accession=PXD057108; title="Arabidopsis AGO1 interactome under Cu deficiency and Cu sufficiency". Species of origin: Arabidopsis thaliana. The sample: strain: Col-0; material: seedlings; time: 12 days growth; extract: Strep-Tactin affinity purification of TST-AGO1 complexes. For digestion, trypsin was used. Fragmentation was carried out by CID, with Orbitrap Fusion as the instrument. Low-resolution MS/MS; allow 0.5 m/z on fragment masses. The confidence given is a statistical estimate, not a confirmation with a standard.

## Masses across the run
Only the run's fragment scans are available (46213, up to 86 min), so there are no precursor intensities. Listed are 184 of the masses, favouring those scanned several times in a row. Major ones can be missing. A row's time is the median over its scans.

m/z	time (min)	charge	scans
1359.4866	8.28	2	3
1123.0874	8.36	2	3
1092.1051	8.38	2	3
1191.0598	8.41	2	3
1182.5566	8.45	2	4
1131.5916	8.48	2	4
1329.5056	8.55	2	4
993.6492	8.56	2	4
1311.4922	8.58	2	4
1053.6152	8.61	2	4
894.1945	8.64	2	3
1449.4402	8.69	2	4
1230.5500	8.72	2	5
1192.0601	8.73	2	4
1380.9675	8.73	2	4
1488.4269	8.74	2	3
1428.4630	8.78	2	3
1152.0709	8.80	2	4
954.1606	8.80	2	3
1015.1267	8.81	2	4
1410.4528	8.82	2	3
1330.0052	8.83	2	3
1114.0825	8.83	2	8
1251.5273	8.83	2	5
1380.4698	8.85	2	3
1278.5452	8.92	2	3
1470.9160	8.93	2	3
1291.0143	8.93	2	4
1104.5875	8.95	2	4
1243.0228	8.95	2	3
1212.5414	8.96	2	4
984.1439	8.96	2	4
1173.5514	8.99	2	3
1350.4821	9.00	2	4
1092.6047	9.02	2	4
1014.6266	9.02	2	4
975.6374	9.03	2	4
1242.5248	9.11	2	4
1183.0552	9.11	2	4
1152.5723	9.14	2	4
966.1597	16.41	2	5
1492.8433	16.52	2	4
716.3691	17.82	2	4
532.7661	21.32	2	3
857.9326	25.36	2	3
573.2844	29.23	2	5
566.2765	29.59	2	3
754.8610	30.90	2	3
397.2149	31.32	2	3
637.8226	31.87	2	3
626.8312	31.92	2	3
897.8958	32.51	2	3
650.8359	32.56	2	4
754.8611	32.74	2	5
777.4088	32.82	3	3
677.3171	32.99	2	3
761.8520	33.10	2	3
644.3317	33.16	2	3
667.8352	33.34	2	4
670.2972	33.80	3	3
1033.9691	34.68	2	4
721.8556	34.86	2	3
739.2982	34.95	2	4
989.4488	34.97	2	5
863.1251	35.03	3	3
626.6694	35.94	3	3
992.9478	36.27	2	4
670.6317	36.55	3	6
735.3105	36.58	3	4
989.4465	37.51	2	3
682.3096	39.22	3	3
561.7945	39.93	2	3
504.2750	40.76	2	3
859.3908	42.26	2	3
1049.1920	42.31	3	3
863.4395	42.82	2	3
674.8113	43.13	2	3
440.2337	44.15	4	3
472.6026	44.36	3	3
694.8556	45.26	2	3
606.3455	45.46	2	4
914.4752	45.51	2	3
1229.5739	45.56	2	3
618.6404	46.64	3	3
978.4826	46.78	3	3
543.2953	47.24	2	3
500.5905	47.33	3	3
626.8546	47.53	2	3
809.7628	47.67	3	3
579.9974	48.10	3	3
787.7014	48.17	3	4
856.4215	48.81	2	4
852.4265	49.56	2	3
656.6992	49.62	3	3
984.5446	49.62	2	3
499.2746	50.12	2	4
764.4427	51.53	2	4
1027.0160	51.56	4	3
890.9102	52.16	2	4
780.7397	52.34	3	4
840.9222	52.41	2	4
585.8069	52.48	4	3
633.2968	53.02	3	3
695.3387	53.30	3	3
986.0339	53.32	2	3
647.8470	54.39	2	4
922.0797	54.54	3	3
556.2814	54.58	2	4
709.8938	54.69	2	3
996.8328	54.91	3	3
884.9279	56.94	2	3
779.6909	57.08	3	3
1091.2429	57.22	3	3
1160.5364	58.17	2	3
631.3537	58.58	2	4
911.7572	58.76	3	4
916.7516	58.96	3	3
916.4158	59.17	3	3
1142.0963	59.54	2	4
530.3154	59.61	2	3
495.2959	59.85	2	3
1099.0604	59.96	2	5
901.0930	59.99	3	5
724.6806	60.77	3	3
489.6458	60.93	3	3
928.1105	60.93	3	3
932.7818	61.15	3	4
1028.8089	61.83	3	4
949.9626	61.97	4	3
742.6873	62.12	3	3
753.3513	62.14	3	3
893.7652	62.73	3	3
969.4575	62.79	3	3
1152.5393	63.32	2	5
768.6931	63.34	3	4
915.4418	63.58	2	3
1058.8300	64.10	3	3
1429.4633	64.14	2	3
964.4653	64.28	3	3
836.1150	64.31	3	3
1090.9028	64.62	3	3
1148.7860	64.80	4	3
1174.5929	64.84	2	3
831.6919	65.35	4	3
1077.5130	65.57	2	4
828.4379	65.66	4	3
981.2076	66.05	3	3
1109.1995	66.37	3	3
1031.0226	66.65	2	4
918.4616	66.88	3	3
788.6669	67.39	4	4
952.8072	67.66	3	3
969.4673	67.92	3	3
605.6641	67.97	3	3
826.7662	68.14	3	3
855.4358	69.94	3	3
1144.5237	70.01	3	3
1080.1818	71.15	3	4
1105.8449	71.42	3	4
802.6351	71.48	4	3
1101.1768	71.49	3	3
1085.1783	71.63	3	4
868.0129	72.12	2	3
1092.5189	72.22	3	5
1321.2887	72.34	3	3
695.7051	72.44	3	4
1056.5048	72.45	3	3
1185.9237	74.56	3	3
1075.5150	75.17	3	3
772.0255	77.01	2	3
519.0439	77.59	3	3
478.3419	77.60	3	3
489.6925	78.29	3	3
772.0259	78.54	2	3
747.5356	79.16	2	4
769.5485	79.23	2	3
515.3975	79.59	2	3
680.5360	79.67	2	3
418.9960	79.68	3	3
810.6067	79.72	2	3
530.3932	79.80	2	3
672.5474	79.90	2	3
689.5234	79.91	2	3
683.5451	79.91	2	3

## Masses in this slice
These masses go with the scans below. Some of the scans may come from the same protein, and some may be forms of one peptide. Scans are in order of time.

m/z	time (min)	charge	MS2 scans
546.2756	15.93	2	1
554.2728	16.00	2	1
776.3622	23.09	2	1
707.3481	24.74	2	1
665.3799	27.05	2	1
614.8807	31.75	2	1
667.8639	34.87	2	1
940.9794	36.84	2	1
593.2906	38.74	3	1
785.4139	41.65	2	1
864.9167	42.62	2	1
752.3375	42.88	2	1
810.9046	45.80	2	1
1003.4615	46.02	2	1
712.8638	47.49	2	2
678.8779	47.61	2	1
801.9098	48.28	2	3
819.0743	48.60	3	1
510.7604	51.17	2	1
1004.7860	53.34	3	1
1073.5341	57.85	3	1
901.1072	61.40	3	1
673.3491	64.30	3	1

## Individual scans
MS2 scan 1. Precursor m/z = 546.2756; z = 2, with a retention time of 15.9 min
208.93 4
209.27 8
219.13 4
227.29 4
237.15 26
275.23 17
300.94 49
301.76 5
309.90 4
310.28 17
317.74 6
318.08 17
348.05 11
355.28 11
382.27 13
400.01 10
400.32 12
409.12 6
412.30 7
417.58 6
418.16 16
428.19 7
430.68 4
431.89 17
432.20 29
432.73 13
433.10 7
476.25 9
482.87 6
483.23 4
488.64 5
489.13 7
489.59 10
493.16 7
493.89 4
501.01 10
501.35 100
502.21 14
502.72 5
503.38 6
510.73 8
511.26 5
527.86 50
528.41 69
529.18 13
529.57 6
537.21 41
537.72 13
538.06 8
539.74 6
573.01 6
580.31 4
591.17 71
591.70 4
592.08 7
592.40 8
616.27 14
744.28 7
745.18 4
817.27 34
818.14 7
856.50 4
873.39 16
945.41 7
Identified fragments:
275.23: y(2)
501.35: y(4)
616.27: y(5)
744.28: y(6)
873.39: y(7)
502.72: y(8)^2
219.13: b(2)
348.05: b(3)
476.25: b(4)
591.17: b(5)
817.27: b(7)
945.41: b(8)
483.23: y(4)-H2O
537.21: precursor-H2O^2
502.21: y(4) isotope
745.18: y(6) isotope
818.14: b(7) isotope
Proposed sequence: SMEKDPEKK
Conf.: high, 99%
Protein: Chlorophyll a-b binding protein 6, chloroplastic (LHCA1, Q01667)

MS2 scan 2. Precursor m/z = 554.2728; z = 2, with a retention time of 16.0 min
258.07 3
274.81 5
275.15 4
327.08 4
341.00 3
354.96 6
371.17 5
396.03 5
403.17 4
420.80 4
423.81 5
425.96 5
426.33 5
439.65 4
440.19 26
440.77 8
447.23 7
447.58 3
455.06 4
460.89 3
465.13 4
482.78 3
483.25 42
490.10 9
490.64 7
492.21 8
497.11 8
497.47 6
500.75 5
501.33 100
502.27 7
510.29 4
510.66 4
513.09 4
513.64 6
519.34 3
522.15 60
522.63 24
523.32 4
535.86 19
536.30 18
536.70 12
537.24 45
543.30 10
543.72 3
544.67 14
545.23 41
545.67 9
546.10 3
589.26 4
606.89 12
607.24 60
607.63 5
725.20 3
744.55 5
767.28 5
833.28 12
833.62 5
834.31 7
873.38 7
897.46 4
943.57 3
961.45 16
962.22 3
Relative to scan 1, this peptide measures about 15.99 Da heavier. The peaks in common include that scan's y(2), y(4) and y(7). Shifted by that mass: scan 1's b(4) to 492.21, b(5) to 607.24, b(7) to 833.28, b(8) to 961.45.
Identified fragments:
275.15: y(2)
501.33: y(4)
873.38: y(7)
492.21: b(4)
607.24: b(5)
833.28: b(7)
961.45: b(8)
589.26: b(5)-H2O
545.23: precursor-H2O^2
502.27: y(4) isotope
Proposed sequence: SM(ox)EKDPEKK
Conf.: high, 99%
Protein: Chlorophyll a-b binding protein 6, chloroplastic (LHCA1, Q01667)

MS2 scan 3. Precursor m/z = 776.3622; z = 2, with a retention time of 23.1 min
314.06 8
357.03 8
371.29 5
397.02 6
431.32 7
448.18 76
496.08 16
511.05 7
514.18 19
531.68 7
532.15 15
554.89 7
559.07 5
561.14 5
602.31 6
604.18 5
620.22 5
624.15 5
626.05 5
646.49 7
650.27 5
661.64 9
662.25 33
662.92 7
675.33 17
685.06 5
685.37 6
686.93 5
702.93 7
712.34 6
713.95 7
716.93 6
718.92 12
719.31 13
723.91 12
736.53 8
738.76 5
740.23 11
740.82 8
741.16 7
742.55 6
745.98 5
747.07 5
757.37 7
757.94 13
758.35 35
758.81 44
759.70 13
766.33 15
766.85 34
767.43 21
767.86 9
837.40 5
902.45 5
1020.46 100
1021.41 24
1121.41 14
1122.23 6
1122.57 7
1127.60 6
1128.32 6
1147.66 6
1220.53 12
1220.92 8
Identified fragments:
650.27: y(7)
1020.46: y(11)
1121.41: y(12)
1220.53: y(13)
675.33: y(14)^2
431.32: b(4)
532.15: b(5)
902.45: b(9)
314.06: b(3)-H2O
514.18: b(5)-H2O
767.43: precursor-H2O^2
1021.41: y(11) isotope
1122.23: y(12) isotope
Proposed sequence: TTEVTPSGESGNSTGK
Conf.: fairly high, 90%
Protein: Pre-mRNA-processing protein 40C (PRP40C, Q9LT25)

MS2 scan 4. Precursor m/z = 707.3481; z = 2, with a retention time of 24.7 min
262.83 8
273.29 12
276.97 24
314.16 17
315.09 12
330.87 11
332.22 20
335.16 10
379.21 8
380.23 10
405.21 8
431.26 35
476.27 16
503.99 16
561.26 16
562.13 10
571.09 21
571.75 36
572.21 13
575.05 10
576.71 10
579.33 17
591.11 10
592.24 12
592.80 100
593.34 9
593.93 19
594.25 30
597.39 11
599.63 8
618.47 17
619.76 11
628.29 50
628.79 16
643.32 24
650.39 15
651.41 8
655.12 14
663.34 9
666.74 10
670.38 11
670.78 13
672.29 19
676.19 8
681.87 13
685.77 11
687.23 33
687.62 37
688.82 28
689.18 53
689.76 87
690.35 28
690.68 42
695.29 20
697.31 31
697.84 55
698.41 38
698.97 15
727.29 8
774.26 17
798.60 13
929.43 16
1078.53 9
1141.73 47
Identified fragments:
687.62: y(6)
929.43: y(8)
1141.73: y(10)
571.75: y(10)^2
628.29: y(11)^2
273.29: b(3)
727.29: b(7)
698.41: precursor-H2O^2
Proposed sequence: ASNPDLEPADKEK
Conf.: fairly high, 90%
Protein: Pre-mRNA-processing protein 40C (PRP40C, Q9LT25)

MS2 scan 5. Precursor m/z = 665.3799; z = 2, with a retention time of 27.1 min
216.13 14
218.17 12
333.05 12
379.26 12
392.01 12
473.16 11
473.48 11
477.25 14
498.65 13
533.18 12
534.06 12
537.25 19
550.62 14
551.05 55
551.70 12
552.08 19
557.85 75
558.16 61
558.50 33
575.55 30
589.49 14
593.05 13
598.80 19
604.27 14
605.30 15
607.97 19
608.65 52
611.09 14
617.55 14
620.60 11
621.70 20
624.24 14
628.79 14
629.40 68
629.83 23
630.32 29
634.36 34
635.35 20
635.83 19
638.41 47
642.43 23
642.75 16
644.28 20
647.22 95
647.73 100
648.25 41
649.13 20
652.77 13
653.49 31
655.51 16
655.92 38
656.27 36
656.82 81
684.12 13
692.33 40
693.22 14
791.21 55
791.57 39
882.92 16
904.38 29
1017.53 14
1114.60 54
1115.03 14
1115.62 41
Identified fragments:
477.25: y(4)
605.30: y(5)
692.33: y(6)
791.21: y(7)
904.38: y(8)
1017.53: y(9)
1114.60: y(10)
557.85: y(10)^2
216.13: b(2)
638.41: b(6)
656.82: precursor-H2O^2
693.22: y(6) isotope
Proposed sequence: SKPLLVSQSSQR
Conf.: high, 99%
Protein: Chaperone DnaJ-domain superfamily protein (SDJ3, Q0WQM3)

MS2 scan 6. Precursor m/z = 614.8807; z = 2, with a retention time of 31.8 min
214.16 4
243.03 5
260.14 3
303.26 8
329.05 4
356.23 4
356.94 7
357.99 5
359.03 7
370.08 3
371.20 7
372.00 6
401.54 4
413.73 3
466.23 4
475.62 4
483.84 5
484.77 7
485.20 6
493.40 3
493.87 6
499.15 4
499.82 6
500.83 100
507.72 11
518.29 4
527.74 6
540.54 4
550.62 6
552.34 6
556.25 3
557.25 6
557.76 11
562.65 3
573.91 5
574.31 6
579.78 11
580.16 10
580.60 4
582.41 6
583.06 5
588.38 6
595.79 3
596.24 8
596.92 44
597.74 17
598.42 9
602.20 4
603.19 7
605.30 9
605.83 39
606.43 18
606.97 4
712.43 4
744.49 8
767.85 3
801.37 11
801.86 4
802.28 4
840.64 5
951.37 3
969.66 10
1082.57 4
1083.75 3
Identified fragments:
260.14: y(2)
744.49: y(6)
485.20: b(4)
712.43: b(6)
969.66: b(8)
1082.57: b(9)
371.20: y(3)-H2O
598.42: y(5)-H2O
596.24: b(5)-NH3
605.83: precursor-H2O^2
1083.75: b(9) isotope
Proposed sequence: LEELKVKEIK
Conf.: high, 99%
Protein: Chlorophyll a-b binding protein 6, chloroplastic (LHCA1, Q01667)

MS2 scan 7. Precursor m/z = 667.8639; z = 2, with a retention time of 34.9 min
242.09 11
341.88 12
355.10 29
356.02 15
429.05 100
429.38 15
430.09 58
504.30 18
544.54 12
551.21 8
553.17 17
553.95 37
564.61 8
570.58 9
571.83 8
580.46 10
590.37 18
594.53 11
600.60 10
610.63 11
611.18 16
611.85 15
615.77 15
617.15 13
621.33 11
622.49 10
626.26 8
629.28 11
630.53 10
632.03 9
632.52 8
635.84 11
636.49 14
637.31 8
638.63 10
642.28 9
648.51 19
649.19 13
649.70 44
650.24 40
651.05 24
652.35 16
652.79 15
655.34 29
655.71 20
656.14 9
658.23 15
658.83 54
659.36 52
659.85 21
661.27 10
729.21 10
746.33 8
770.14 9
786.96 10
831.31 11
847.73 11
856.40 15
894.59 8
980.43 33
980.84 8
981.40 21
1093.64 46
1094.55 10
Identified fragments:
504.30: y(4)
746.33: y(6)
980.43: y(8)
1093.64: y(9)
242.09: b(2)
355.10: b(3)
831.31: b(7)
658.83: precursor-H2O^2
1094.55: y(9) isotope
Proposed sequence: LKLSFQNNSQR
Conf.: high, 99%
Protein: Outer envelope pore protein 37, chloroplastic (OEP37, O80565)

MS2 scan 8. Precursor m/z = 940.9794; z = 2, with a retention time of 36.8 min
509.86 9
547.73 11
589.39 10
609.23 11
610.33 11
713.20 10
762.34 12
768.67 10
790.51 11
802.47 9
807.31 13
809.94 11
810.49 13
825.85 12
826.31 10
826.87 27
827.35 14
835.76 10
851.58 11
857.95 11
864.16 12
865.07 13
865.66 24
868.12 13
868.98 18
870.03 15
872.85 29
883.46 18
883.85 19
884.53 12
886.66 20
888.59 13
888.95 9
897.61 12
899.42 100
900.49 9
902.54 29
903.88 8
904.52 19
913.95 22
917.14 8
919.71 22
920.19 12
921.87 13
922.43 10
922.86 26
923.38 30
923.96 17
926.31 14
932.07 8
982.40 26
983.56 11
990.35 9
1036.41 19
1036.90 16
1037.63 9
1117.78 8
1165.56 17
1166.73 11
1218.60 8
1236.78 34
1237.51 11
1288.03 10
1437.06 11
Identified fragments:
802.47: y(7)
899.42: y(8)
1036.41: y(9)
1165.56: y(10)
1236.78: y(11)
762.34: y(14)^2
868.98: y(16)^2
982.40: b(10)
1218.60: y(11)-H2O
827.35: b(9)-H2O
932.07: precursor-H2O^2
900.49: y(8) isotope
983.56: b(10) isotope
1166.73: y(10) isotope
Proposed sequence: GSNVSTVAEHPQGEILSR
Conf.: high, 99%
Protein: Protein MEI2-like 4 (ML4, Q9LYN7)

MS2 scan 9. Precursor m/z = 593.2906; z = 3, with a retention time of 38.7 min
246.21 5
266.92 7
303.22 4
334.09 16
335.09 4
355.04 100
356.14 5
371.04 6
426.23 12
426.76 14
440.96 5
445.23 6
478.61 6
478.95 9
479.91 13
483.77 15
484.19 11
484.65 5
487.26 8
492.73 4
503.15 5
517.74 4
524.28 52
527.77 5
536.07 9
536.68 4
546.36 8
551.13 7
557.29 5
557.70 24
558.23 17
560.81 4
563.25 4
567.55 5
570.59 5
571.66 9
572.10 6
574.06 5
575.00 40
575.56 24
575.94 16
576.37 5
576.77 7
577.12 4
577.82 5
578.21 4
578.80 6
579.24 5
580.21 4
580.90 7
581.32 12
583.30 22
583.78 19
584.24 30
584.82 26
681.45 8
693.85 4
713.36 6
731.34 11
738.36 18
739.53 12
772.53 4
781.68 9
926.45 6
Identified fragments:
303.22: y(2)
445.23: y(4)
546.36: y(5)
524.28: y(11)^2
781.68: y(17)^2
575.00: b(6)
731.34: b(8)
738.36: b(17)^2
557.29: b(6)-H2O
713.36: b(8)-H2O
Proposed sequence: SETSGLGVGAGGQMTAAQR
Conf.: fairly high, 90%
Protein: DNA-damage-repair/toleration protein 111 (DRT111, P42698)

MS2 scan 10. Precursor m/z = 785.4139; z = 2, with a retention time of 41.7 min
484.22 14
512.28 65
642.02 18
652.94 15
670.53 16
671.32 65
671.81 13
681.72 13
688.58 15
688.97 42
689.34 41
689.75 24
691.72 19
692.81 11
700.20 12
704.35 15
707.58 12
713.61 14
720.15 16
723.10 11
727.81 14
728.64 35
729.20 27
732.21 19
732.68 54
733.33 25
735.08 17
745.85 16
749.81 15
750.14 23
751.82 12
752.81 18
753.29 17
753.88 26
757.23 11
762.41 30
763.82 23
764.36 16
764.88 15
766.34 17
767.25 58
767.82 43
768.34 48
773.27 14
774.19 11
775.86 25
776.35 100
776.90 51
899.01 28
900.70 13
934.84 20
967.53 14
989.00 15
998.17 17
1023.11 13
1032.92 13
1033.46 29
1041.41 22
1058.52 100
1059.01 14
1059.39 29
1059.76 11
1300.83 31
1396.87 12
Identified fragments:
1058.52: y(10)
1300.83: y(12)
512.28: b(4)
967.53: b(8)
704.35: b(6)-H2O
484.22: a(4) or b(8)^2
776.35: precursor-H2O^2
Proposed sequence: IRLEPLMNGGGQER
Conf.: fairly high, 90%
Protein: Cysteine desulfurase, mitochondrial (NIFS1, O49543)

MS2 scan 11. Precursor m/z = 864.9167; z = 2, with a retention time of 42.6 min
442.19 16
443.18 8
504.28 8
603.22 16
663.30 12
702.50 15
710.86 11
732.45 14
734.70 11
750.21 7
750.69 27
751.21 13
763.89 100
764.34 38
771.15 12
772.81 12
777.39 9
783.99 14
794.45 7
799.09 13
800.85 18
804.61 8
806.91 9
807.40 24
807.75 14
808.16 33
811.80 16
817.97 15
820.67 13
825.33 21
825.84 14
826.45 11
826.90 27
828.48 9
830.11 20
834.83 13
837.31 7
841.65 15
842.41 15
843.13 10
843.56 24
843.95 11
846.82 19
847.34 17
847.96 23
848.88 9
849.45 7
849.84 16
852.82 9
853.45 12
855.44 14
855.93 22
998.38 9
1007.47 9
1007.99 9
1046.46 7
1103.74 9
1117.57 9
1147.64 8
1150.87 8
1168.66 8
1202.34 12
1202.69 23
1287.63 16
Identified fragments:
442.19: y(4)
702.50: y(6)
1202.69: y(10)
763.89: y(13)^2
1287.63: b(11)
855.93: precursor-H2O^2
Proposed sequence: SDPNLSFEHPYPPTK
Conf.: fairly high, 90%
Protein: WD repeat-containing protein LWD1 (LWD1, Q9LPV9)

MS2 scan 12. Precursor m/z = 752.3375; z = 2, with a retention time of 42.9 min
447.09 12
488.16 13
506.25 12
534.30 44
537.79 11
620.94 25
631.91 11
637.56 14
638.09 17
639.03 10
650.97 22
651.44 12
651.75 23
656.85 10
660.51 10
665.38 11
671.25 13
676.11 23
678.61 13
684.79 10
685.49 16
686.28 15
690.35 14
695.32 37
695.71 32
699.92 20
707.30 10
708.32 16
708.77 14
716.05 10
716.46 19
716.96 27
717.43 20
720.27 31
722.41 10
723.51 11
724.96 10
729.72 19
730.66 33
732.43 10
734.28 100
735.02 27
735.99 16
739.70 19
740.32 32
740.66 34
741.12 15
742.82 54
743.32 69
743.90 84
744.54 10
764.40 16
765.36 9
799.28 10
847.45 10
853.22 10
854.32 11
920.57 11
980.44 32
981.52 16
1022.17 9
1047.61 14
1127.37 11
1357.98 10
Identified fragments:
534.30: y(5)
764.40: y(7)
980.44: y(9)
1127.37: y(10)
665.38: y(12)^2
740.32: b(7)
506.25: b(5)-H2O
722.41: b(7)-H2O
447.09: y(4) or y(8)^2
743.32: precursor-H2O^2
765.36: y(7) isotope
981.52: y(9) isotope
Proposed sequence: SSTTFSEMVSDGQK
Conf.: high, 99%
Protein: Protein MEI2-like 4 (ML4, Q9LYN7)

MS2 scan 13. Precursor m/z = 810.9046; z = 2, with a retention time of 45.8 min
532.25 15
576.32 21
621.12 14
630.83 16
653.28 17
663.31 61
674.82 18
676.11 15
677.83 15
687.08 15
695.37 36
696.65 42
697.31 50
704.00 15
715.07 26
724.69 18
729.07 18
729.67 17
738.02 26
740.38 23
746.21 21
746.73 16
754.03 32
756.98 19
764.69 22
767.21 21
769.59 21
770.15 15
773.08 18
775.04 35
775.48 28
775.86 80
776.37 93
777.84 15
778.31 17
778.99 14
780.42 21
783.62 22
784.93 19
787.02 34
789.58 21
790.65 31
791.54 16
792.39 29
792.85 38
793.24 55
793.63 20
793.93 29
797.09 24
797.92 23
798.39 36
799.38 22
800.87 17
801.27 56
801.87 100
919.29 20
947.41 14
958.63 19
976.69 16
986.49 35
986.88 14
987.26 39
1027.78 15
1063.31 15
Identified fragments:
576.32: y(4)
663.31: y(5)
919.29: y(8)
958.63: b(10)
798.39: b(8)-H2O
801.87: precursor-H2O^2
Proposed sequence: SSLLATENAASC(cam)LQR
Conf.: low, 55%
Protein: Ypt/Rab-GAP domain of gyp1p superfamily protein (F27B13.190, Q9SZR5), if the peptide is right

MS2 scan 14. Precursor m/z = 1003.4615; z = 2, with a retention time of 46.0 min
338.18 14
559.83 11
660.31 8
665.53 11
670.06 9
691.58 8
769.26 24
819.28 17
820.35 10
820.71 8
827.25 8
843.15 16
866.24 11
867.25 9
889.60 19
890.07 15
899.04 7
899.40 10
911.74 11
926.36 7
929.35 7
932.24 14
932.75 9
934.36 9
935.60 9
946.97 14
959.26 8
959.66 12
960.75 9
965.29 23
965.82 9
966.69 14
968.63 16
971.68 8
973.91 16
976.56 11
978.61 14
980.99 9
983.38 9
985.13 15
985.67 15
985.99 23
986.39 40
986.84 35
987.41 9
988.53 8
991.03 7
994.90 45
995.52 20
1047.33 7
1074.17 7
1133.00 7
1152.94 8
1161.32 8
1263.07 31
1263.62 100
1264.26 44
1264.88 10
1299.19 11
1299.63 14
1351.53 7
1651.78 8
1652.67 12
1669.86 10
Identified fragments:
819.28: y(6)
934.36: y(7)
1047.33: y(8)
1263.62: y(10)
959.66: b(9)
827.25: b(8)-NH3
338.18: y(2) or b(3)-NH3
820.35: y(6) isotope
Proposed sequence: QLLDDASTDIDQHTDYR
Conf.: high, 99%
Protein: Pre-mRNA-processing protein 40C (PRP40C, Q9LT25)

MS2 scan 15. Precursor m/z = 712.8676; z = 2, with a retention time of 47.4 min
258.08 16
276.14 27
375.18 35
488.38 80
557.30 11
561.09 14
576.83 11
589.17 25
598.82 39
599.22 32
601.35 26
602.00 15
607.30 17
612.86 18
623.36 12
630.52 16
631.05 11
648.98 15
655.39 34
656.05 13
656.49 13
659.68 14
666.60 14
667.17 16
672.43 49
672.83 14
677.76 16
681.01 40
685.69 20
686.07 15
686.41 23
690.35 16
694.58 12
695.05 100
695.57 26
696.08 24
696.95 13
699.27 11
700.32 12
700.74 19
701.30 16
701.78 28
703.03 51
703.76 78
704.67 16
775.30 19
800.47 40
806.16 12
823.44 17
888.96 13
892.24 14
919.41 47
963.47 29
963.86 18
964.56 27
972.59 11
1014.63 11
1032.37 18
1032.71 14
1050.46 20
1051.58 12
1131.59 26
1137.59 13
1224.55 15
Identified fragments:
276.14: y(2)
375.18: y(3)
488.38: y(4)
601.35: y(5)
672.43: y(6)
800.47: y(7)
963.47: y(8)
1137.59: y(10)
1224.55: y(11)
612.86: y(11)^2
258.08: y(2)-H2O
655.39: y(6)-NH3
607.30: b(6)-H2O
919.41: b(9)-H2O
1131.59: b(11)-H2O
1050.46: b(10) or y(9)
703.76: precursor-H2O^2
Proposed sequence: EASSSYQALLVEK
Conf.: high, 99%
Protein: Pre-mRNA-processing protein 40C (PRP40C, Q9LT25)

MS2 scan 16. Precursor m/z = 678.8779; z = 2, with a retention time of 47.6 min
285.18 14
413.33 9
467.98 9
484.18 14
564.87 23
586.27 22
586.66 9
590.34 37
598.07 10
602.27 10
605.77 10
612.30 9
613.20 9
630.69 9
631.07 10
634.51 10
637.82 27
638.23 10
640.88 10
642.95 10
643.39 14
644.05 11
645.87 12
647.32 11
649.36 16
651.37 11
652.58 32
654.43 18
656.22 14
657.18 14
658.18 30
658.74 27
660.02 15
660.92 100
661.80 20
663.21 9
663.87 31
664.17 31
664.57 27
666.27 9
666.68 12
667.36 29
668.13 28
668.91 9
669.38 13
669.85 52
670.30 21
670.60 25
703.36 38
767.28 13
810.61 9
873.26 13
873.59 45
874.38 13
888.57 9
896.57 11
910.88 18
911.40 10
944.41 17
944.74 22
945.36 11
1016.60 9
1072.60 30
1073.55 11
Identified fragments:
590.34: y(5)
703.36: y(6)
873.59: y(8)
944.74: y(9)
1072.60: y(10)
285.18: b(3)
413.33: b(4)
484.18: b(5)
654.43: b(7)
767.28: b(8)
896.57: b(9)
669.85: precursor-H2O^2
1073.55: y(10) isotope
Proposed sequence: GQVQAGLIENLSK
Conf.: high, 99%
Protein: Ypt/Rab-GAP domain of gyp1p superfamily protein (F27B13.190, Q9SZR5)

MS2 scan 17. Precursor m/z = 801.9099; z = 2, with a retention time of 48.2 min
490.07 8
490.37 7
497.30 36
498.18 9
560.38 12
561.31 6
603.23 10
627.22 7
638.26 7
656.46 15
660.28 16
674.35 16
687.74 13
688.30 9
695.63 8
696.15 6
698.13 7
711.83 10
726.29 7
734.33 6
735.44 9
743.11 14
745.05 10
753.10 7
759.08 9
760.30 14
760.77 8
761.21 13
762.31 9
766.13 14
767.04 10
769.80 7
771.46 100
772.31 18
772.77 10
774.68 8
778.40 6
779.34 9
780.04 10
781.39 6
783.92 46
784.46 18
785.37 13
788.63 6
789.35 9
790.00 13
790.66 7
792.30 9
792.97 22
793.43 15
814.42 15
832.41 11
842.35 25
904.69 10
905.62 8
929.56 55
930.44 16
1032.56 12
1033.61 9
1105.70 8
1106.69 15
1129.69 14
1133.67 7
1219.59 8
Identified fragments:
490.07: y(5)
603.23: y(6)
771.46: y(8)
842.35: y(9)
929.56: y(10)
1129.69: y(12)
832.41: b(9)
814.42: b(9)-H2O
656.46: b(7)-H2O or y(7)-H2O
674.35: y(7) or b(7)
792.97: precursor-H2O^2
772.31: y(8) isotope
930.44: y(10) isotope
Proposed sequence: GSDLTSLSAPAISNGGR
Conf.: high, 99%
Protein: Pre-mRNA-processing protein 40C (PRP40C, Q9LT25)

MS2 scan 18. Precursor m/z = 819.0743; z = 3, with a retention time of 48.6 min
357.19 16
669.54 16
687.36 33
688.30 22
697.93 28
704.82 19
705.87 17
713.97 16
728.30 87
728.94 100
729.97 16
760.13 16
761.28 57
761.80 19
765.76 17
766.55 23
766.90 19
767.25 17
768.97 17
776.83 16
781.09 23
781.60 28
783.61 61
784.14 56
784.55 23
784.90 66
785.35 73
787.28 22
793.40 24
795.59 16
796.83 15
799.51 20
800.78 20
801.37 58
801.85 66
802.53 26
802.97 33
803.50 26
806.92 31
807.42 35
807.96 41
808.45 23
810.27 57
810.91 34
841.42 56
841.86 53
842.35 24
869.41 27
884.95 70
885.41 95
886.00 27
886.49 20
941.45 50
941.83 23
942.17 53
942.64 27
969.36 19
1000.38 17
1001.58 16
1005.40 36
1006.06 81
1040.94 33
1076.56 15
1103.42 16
Identified fragments:
728.30: y(14)^2
785.35: y(15)^2
841.42: y(16)^2
885.41: y(17)^2
941.45: y(18)^2
1005.40: y(19)^2
1040.94: y(20)^2
1076.56: y(21)^2
761.28: y(22)^3
687.36: b(7)
1000.38: b(10)
787.28: b(16)^2
357.19: b(4)-H2O
869.41: b(9)-H2O
Proposed sequence: SSEAAQLSLLPSVSDSSHASQPTR
Conf.: fairly high, 90%
Protein: Chaperone DnaJ-domain superfamily protein (SDJ3, Q0WQM3)

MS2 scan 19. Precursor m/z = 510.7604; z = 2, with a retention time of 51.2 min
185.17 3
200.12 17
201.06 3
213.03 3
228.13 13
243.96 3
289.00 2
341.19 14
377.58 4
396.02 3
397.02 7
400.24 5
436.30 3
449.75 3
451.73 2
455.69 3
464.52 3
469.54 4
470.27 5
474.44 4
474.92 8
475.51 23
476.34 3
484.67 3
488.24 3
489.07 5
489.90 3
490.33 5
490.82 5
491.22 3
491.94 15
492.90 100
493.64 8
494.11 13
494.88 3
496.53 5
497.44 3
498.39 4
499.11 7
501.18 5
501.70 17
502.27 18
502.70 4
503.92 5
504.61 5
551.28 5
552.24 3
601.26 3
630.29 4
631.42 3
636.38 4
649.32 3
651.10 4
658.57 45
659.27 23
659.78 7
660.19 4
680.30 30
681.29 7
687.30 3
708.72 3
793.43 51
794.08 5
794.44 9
Identified fragments:
436.30: y(3)
551.28: y(4)
680.30: y(5)
793.43: y(6)
228.13: b(2)
341.19: b(3)
470.27: b(4)
200.12: a(2)
501.70: precursor-H2O^2
681.29: y(5) isotope
Proposed sequence: NLLEDFNR
Conf.: high, 99%
Protein: Ypt/Rab-GAP domain of gyp1p superfamily protein (F27B13.190, Q9SZR5)

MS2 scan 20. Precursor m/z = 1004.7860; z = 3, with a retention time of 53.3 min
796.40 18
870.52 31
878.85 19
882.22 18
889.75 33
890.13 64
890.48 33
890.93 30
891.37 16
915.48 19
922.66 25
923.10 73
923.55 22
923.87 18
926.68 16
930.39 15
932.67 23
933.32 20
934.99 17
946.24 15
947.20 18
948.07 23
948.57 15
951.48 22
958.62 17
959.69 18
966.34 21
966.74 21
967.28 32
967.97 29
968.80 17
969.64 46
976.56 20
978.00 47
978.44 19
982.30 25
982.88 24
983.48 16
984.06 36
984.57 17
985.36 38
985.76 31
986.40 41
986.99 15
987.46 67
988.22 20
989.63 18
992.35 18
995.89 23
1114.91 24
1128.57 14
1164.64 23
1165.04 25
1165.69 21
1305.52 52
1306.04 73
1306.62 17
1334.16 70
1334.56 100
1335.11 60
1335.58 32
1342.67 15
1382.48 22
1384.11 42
Identified fragments:
878.85: y(16)^2
1114.91: y(20)^2
1164.64: y(21)^2
1306.04: y(24)^2
1334.56: y(25)^2
890.13: y(25)^3
1384.11: y(26)^2
923.10: y(26)^3
986.40: b(19)^2
Proposed sequence: NMVGPGQVDDELEDEVGGEC(cam)GKYGTVTR isolated at M+1
Conf.: medium, 80%
Protein: DNA-damage-repair/toleration protein 111 (DRT111, P42698), if the peptide is right

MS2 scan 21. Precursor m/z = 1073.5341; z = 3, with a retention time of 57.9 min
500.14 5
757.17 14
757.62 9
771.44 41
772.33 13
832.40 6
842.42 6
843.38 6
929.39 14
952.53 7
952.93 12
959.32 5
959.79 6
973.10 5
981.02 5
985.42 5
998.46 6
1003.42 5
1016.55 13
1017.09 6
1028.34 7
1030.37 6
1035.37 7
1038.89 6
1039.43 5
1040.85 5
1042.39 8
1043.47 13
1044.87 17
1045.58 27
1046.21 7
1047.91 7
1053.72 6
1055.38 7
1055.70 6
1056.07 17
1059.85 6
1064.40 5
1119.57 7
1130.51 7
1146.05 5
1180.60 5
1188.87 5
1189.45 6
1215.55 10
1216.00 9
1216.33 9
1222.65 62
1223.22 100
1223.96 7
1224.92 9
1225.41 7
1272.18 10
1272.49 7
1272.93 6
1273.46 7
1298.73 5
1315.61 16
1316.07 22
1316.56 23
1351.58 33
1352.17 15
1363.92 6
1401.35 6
Against scan 17, this peptide measures about 1615.78 Da heavier. The peaks in common include that scan's y(8), y(9) and y(10).
Identified fragments:
771.44: y(8)
842.42: y(9)
929.39: y(10)
1042.39: y(11)
981.02: y(20)^2
1130.51: y(23)^2
1222.65: y(25)^2
1272.18: y(26)^2
1316.07: y(27)^2
1351.58: y(28)^2
959.32: b(10)
1030.37: b(11)
1045.58: b(21)^2
1224.92: b(25)^2
500.14: b(5)-H2O
757.17: b(8)-H2O
1215.55: b(25)-H2O^2
772.33: y(8) isotope
Proposed sequence: AMESVASVPSADLTEKGSDLTSLSAPAISNGGR
Conf.: fairly high, 90%
Protein: Pre-mRNA-processing protein 40C (PRP40C, Q9LT25)

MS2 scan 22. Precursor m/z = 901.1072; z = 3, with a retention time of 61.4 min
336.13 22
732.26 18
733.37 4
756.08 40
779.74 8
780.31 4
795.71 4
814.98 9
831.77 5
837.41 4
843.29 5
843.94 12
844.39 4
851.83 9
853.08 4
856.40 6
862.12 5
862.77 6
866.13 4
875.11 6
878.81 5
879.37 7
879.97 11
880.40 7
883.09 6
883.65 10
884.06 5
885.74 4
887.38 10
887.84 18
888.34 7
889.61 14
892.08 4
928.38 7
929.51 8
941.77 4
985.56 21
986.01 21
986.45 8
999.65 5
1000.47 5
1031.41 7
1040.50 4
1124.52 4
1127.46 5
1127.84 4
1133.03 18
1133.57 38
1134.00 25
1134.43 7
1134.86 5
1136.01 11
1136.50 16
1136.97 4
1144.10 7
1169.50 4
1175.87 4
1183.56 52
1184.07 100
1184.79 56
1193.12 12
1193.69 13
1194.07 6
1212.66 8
Identified fragments:
336.13: y(3)
732.26: y(7)
928.38: y(9)
999.65: y(10)
843.94: y(22)^3
856.40: b(7)
851.83: b(14)^2
887.84: b(15)^2
985.56: b(17)^2
1184.07: b(21)^2
733.37: y(7) isotope
Proposed sequence: ATFYDEEKFSKNELAPVPGEIPGY
Conf.: fairly high, 90%
Protein: DNA-damage-repair/toleration protein 111 (DRT111, P42698)

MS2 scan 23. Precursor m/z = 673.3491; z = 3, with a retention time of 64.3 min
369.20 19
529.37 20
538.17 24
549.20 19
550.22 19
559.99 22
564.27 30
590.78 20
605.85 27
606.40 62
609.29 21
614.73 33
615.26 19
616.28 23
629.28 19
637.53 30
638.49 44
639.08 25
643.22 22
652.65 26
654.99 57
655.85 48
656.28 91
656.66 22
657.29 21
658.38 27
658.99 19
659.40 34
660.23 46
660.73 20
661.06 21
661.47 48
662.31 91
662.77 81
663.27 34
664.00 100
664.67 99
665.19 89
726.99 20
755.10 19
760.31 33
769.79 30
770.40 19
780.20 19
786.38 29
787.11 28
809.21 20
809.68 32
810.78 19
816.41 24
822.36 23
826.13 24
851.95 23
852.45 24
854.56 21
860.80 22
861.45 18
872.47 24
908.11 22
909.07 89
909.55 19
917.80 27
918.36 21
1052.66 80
Identified fragments:
549.20: y(5)
860.80: y(17)^2
917.80: y(18)^2
369.20: b(4)
564.27: b(12)^2
614.73: b(13)^2
908.11: b(18)^2
Proposed sequence: ALLAEALSSEAATLQTEDGK
Conf.: fairly high, 90%
Protein: Pre-mRNA-processing protein 40C (PRP40C, Q9LT25)

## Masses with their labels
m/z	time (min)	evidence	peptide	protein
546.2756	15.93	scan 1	SMEKDPEKK	LHCA1
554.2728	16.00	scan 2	SM(ox)EKDPEKK	LHCA1
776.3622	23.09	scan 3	TTEVTPSGESGNSTGK	PRP40C
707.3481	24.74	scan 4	ASNPDLEPADKEK	PRP40C
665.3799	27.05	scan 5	SKPLLVSQSSQR	SDJ3
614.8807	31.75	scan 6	LEELKVKEIK	LHCA1
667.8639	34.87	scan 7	LKLSFQNNSQR	OEP37
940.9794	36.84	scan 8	GSNVSTVAEHPQGEILSR	ML4
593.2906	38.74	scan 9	SETSGLGVGAGGQMTAAQR	DRT111
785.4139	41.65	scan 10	IRLEPLMNGGGQER	NIFS1
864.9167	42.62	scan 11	SDPNLSFEHPYPPTK	LWD1
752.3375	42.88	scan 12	SSTTFSEMVSDGQK	ML4
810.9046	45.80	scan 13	SSLLATENAASC(cam)LQR (uncertain)	F27B13.190, if the peptide is right
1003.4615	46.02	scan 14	QLLDDASTDIDQHTDYR	PRP40C
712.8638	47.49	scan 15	EASSSYQALLVEK	PRP40C
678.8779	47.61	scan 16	GQVQAGLIENLSK	F27B13.190
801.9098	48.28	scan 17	GSDLTSLSAPAISNGGR	PRP40C
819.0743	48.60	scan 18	SSEAAQLSLLPSVSDSSHASQPTR	SDJ3
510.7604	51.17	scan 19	NLLEDFNR	F27B13.190
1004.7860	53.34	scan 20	NMVGPGQVDDELEDEVGGEC(cam)GKYGTVTR isolated at M+1 (uncertain)	DRT111, if the peptide is right
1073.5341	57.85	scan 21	AMESVASVPSADLTEKGSDLTSLSAPAISNGGR	PRP40C
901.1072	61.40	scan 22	ATFYDEEKFSKNELAPVPGEIPGY	DRT111
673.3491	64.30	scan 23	ALLAEALSSEAATLQTEDGK	PRP40C

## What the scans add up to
- Scans 1, 2 and 6: 2 peptides of Chlorophyll a-b binding protein 6, chloroplastic (LHCA1, Q01667). These scans cover residues 157-165 and 184-193 of its 241 residues.
- Scans 3, 4, 14, 15, 17, 21 and 23: 7 peptides of Pre-mRNA-processing protein 40C (PRP40C, Q9LT25). These scans cover residues 340-372, 414-429, 531-547, 693-705, 728-740 and 759-778 of its 835 residues.
- Scans 5 and 18: 2 peptides of Chaperone DnaJ-domain superfamily protein (SDJ3, Q0WQM3). These scans cover residues 338-361 and 426-437 of its 797 residues.
- Scans 8 and 12: 2 peptides of Protein MEI2-like 4 (ML4, Q9LYN7). These scans cover residues 194-211 and 498-511 of its 907 residues.
- Scans 9 and 22: 2 peptides of DNA-damage-repair/toleration protein 111 (DRT111, P42698). These scans cover residues 202-220 and 364-387 of its 387 residues. Scan 20 may belong here too.
- Scans 16 and 19: 2 peptides of Ypt/Rab-GAP domain of gyp1p superfamily protein (F27B13.190, Q9SZR5). These scans cover residues 542-549 and 788-800 of its 828 residues. Scan 13 may belong here too.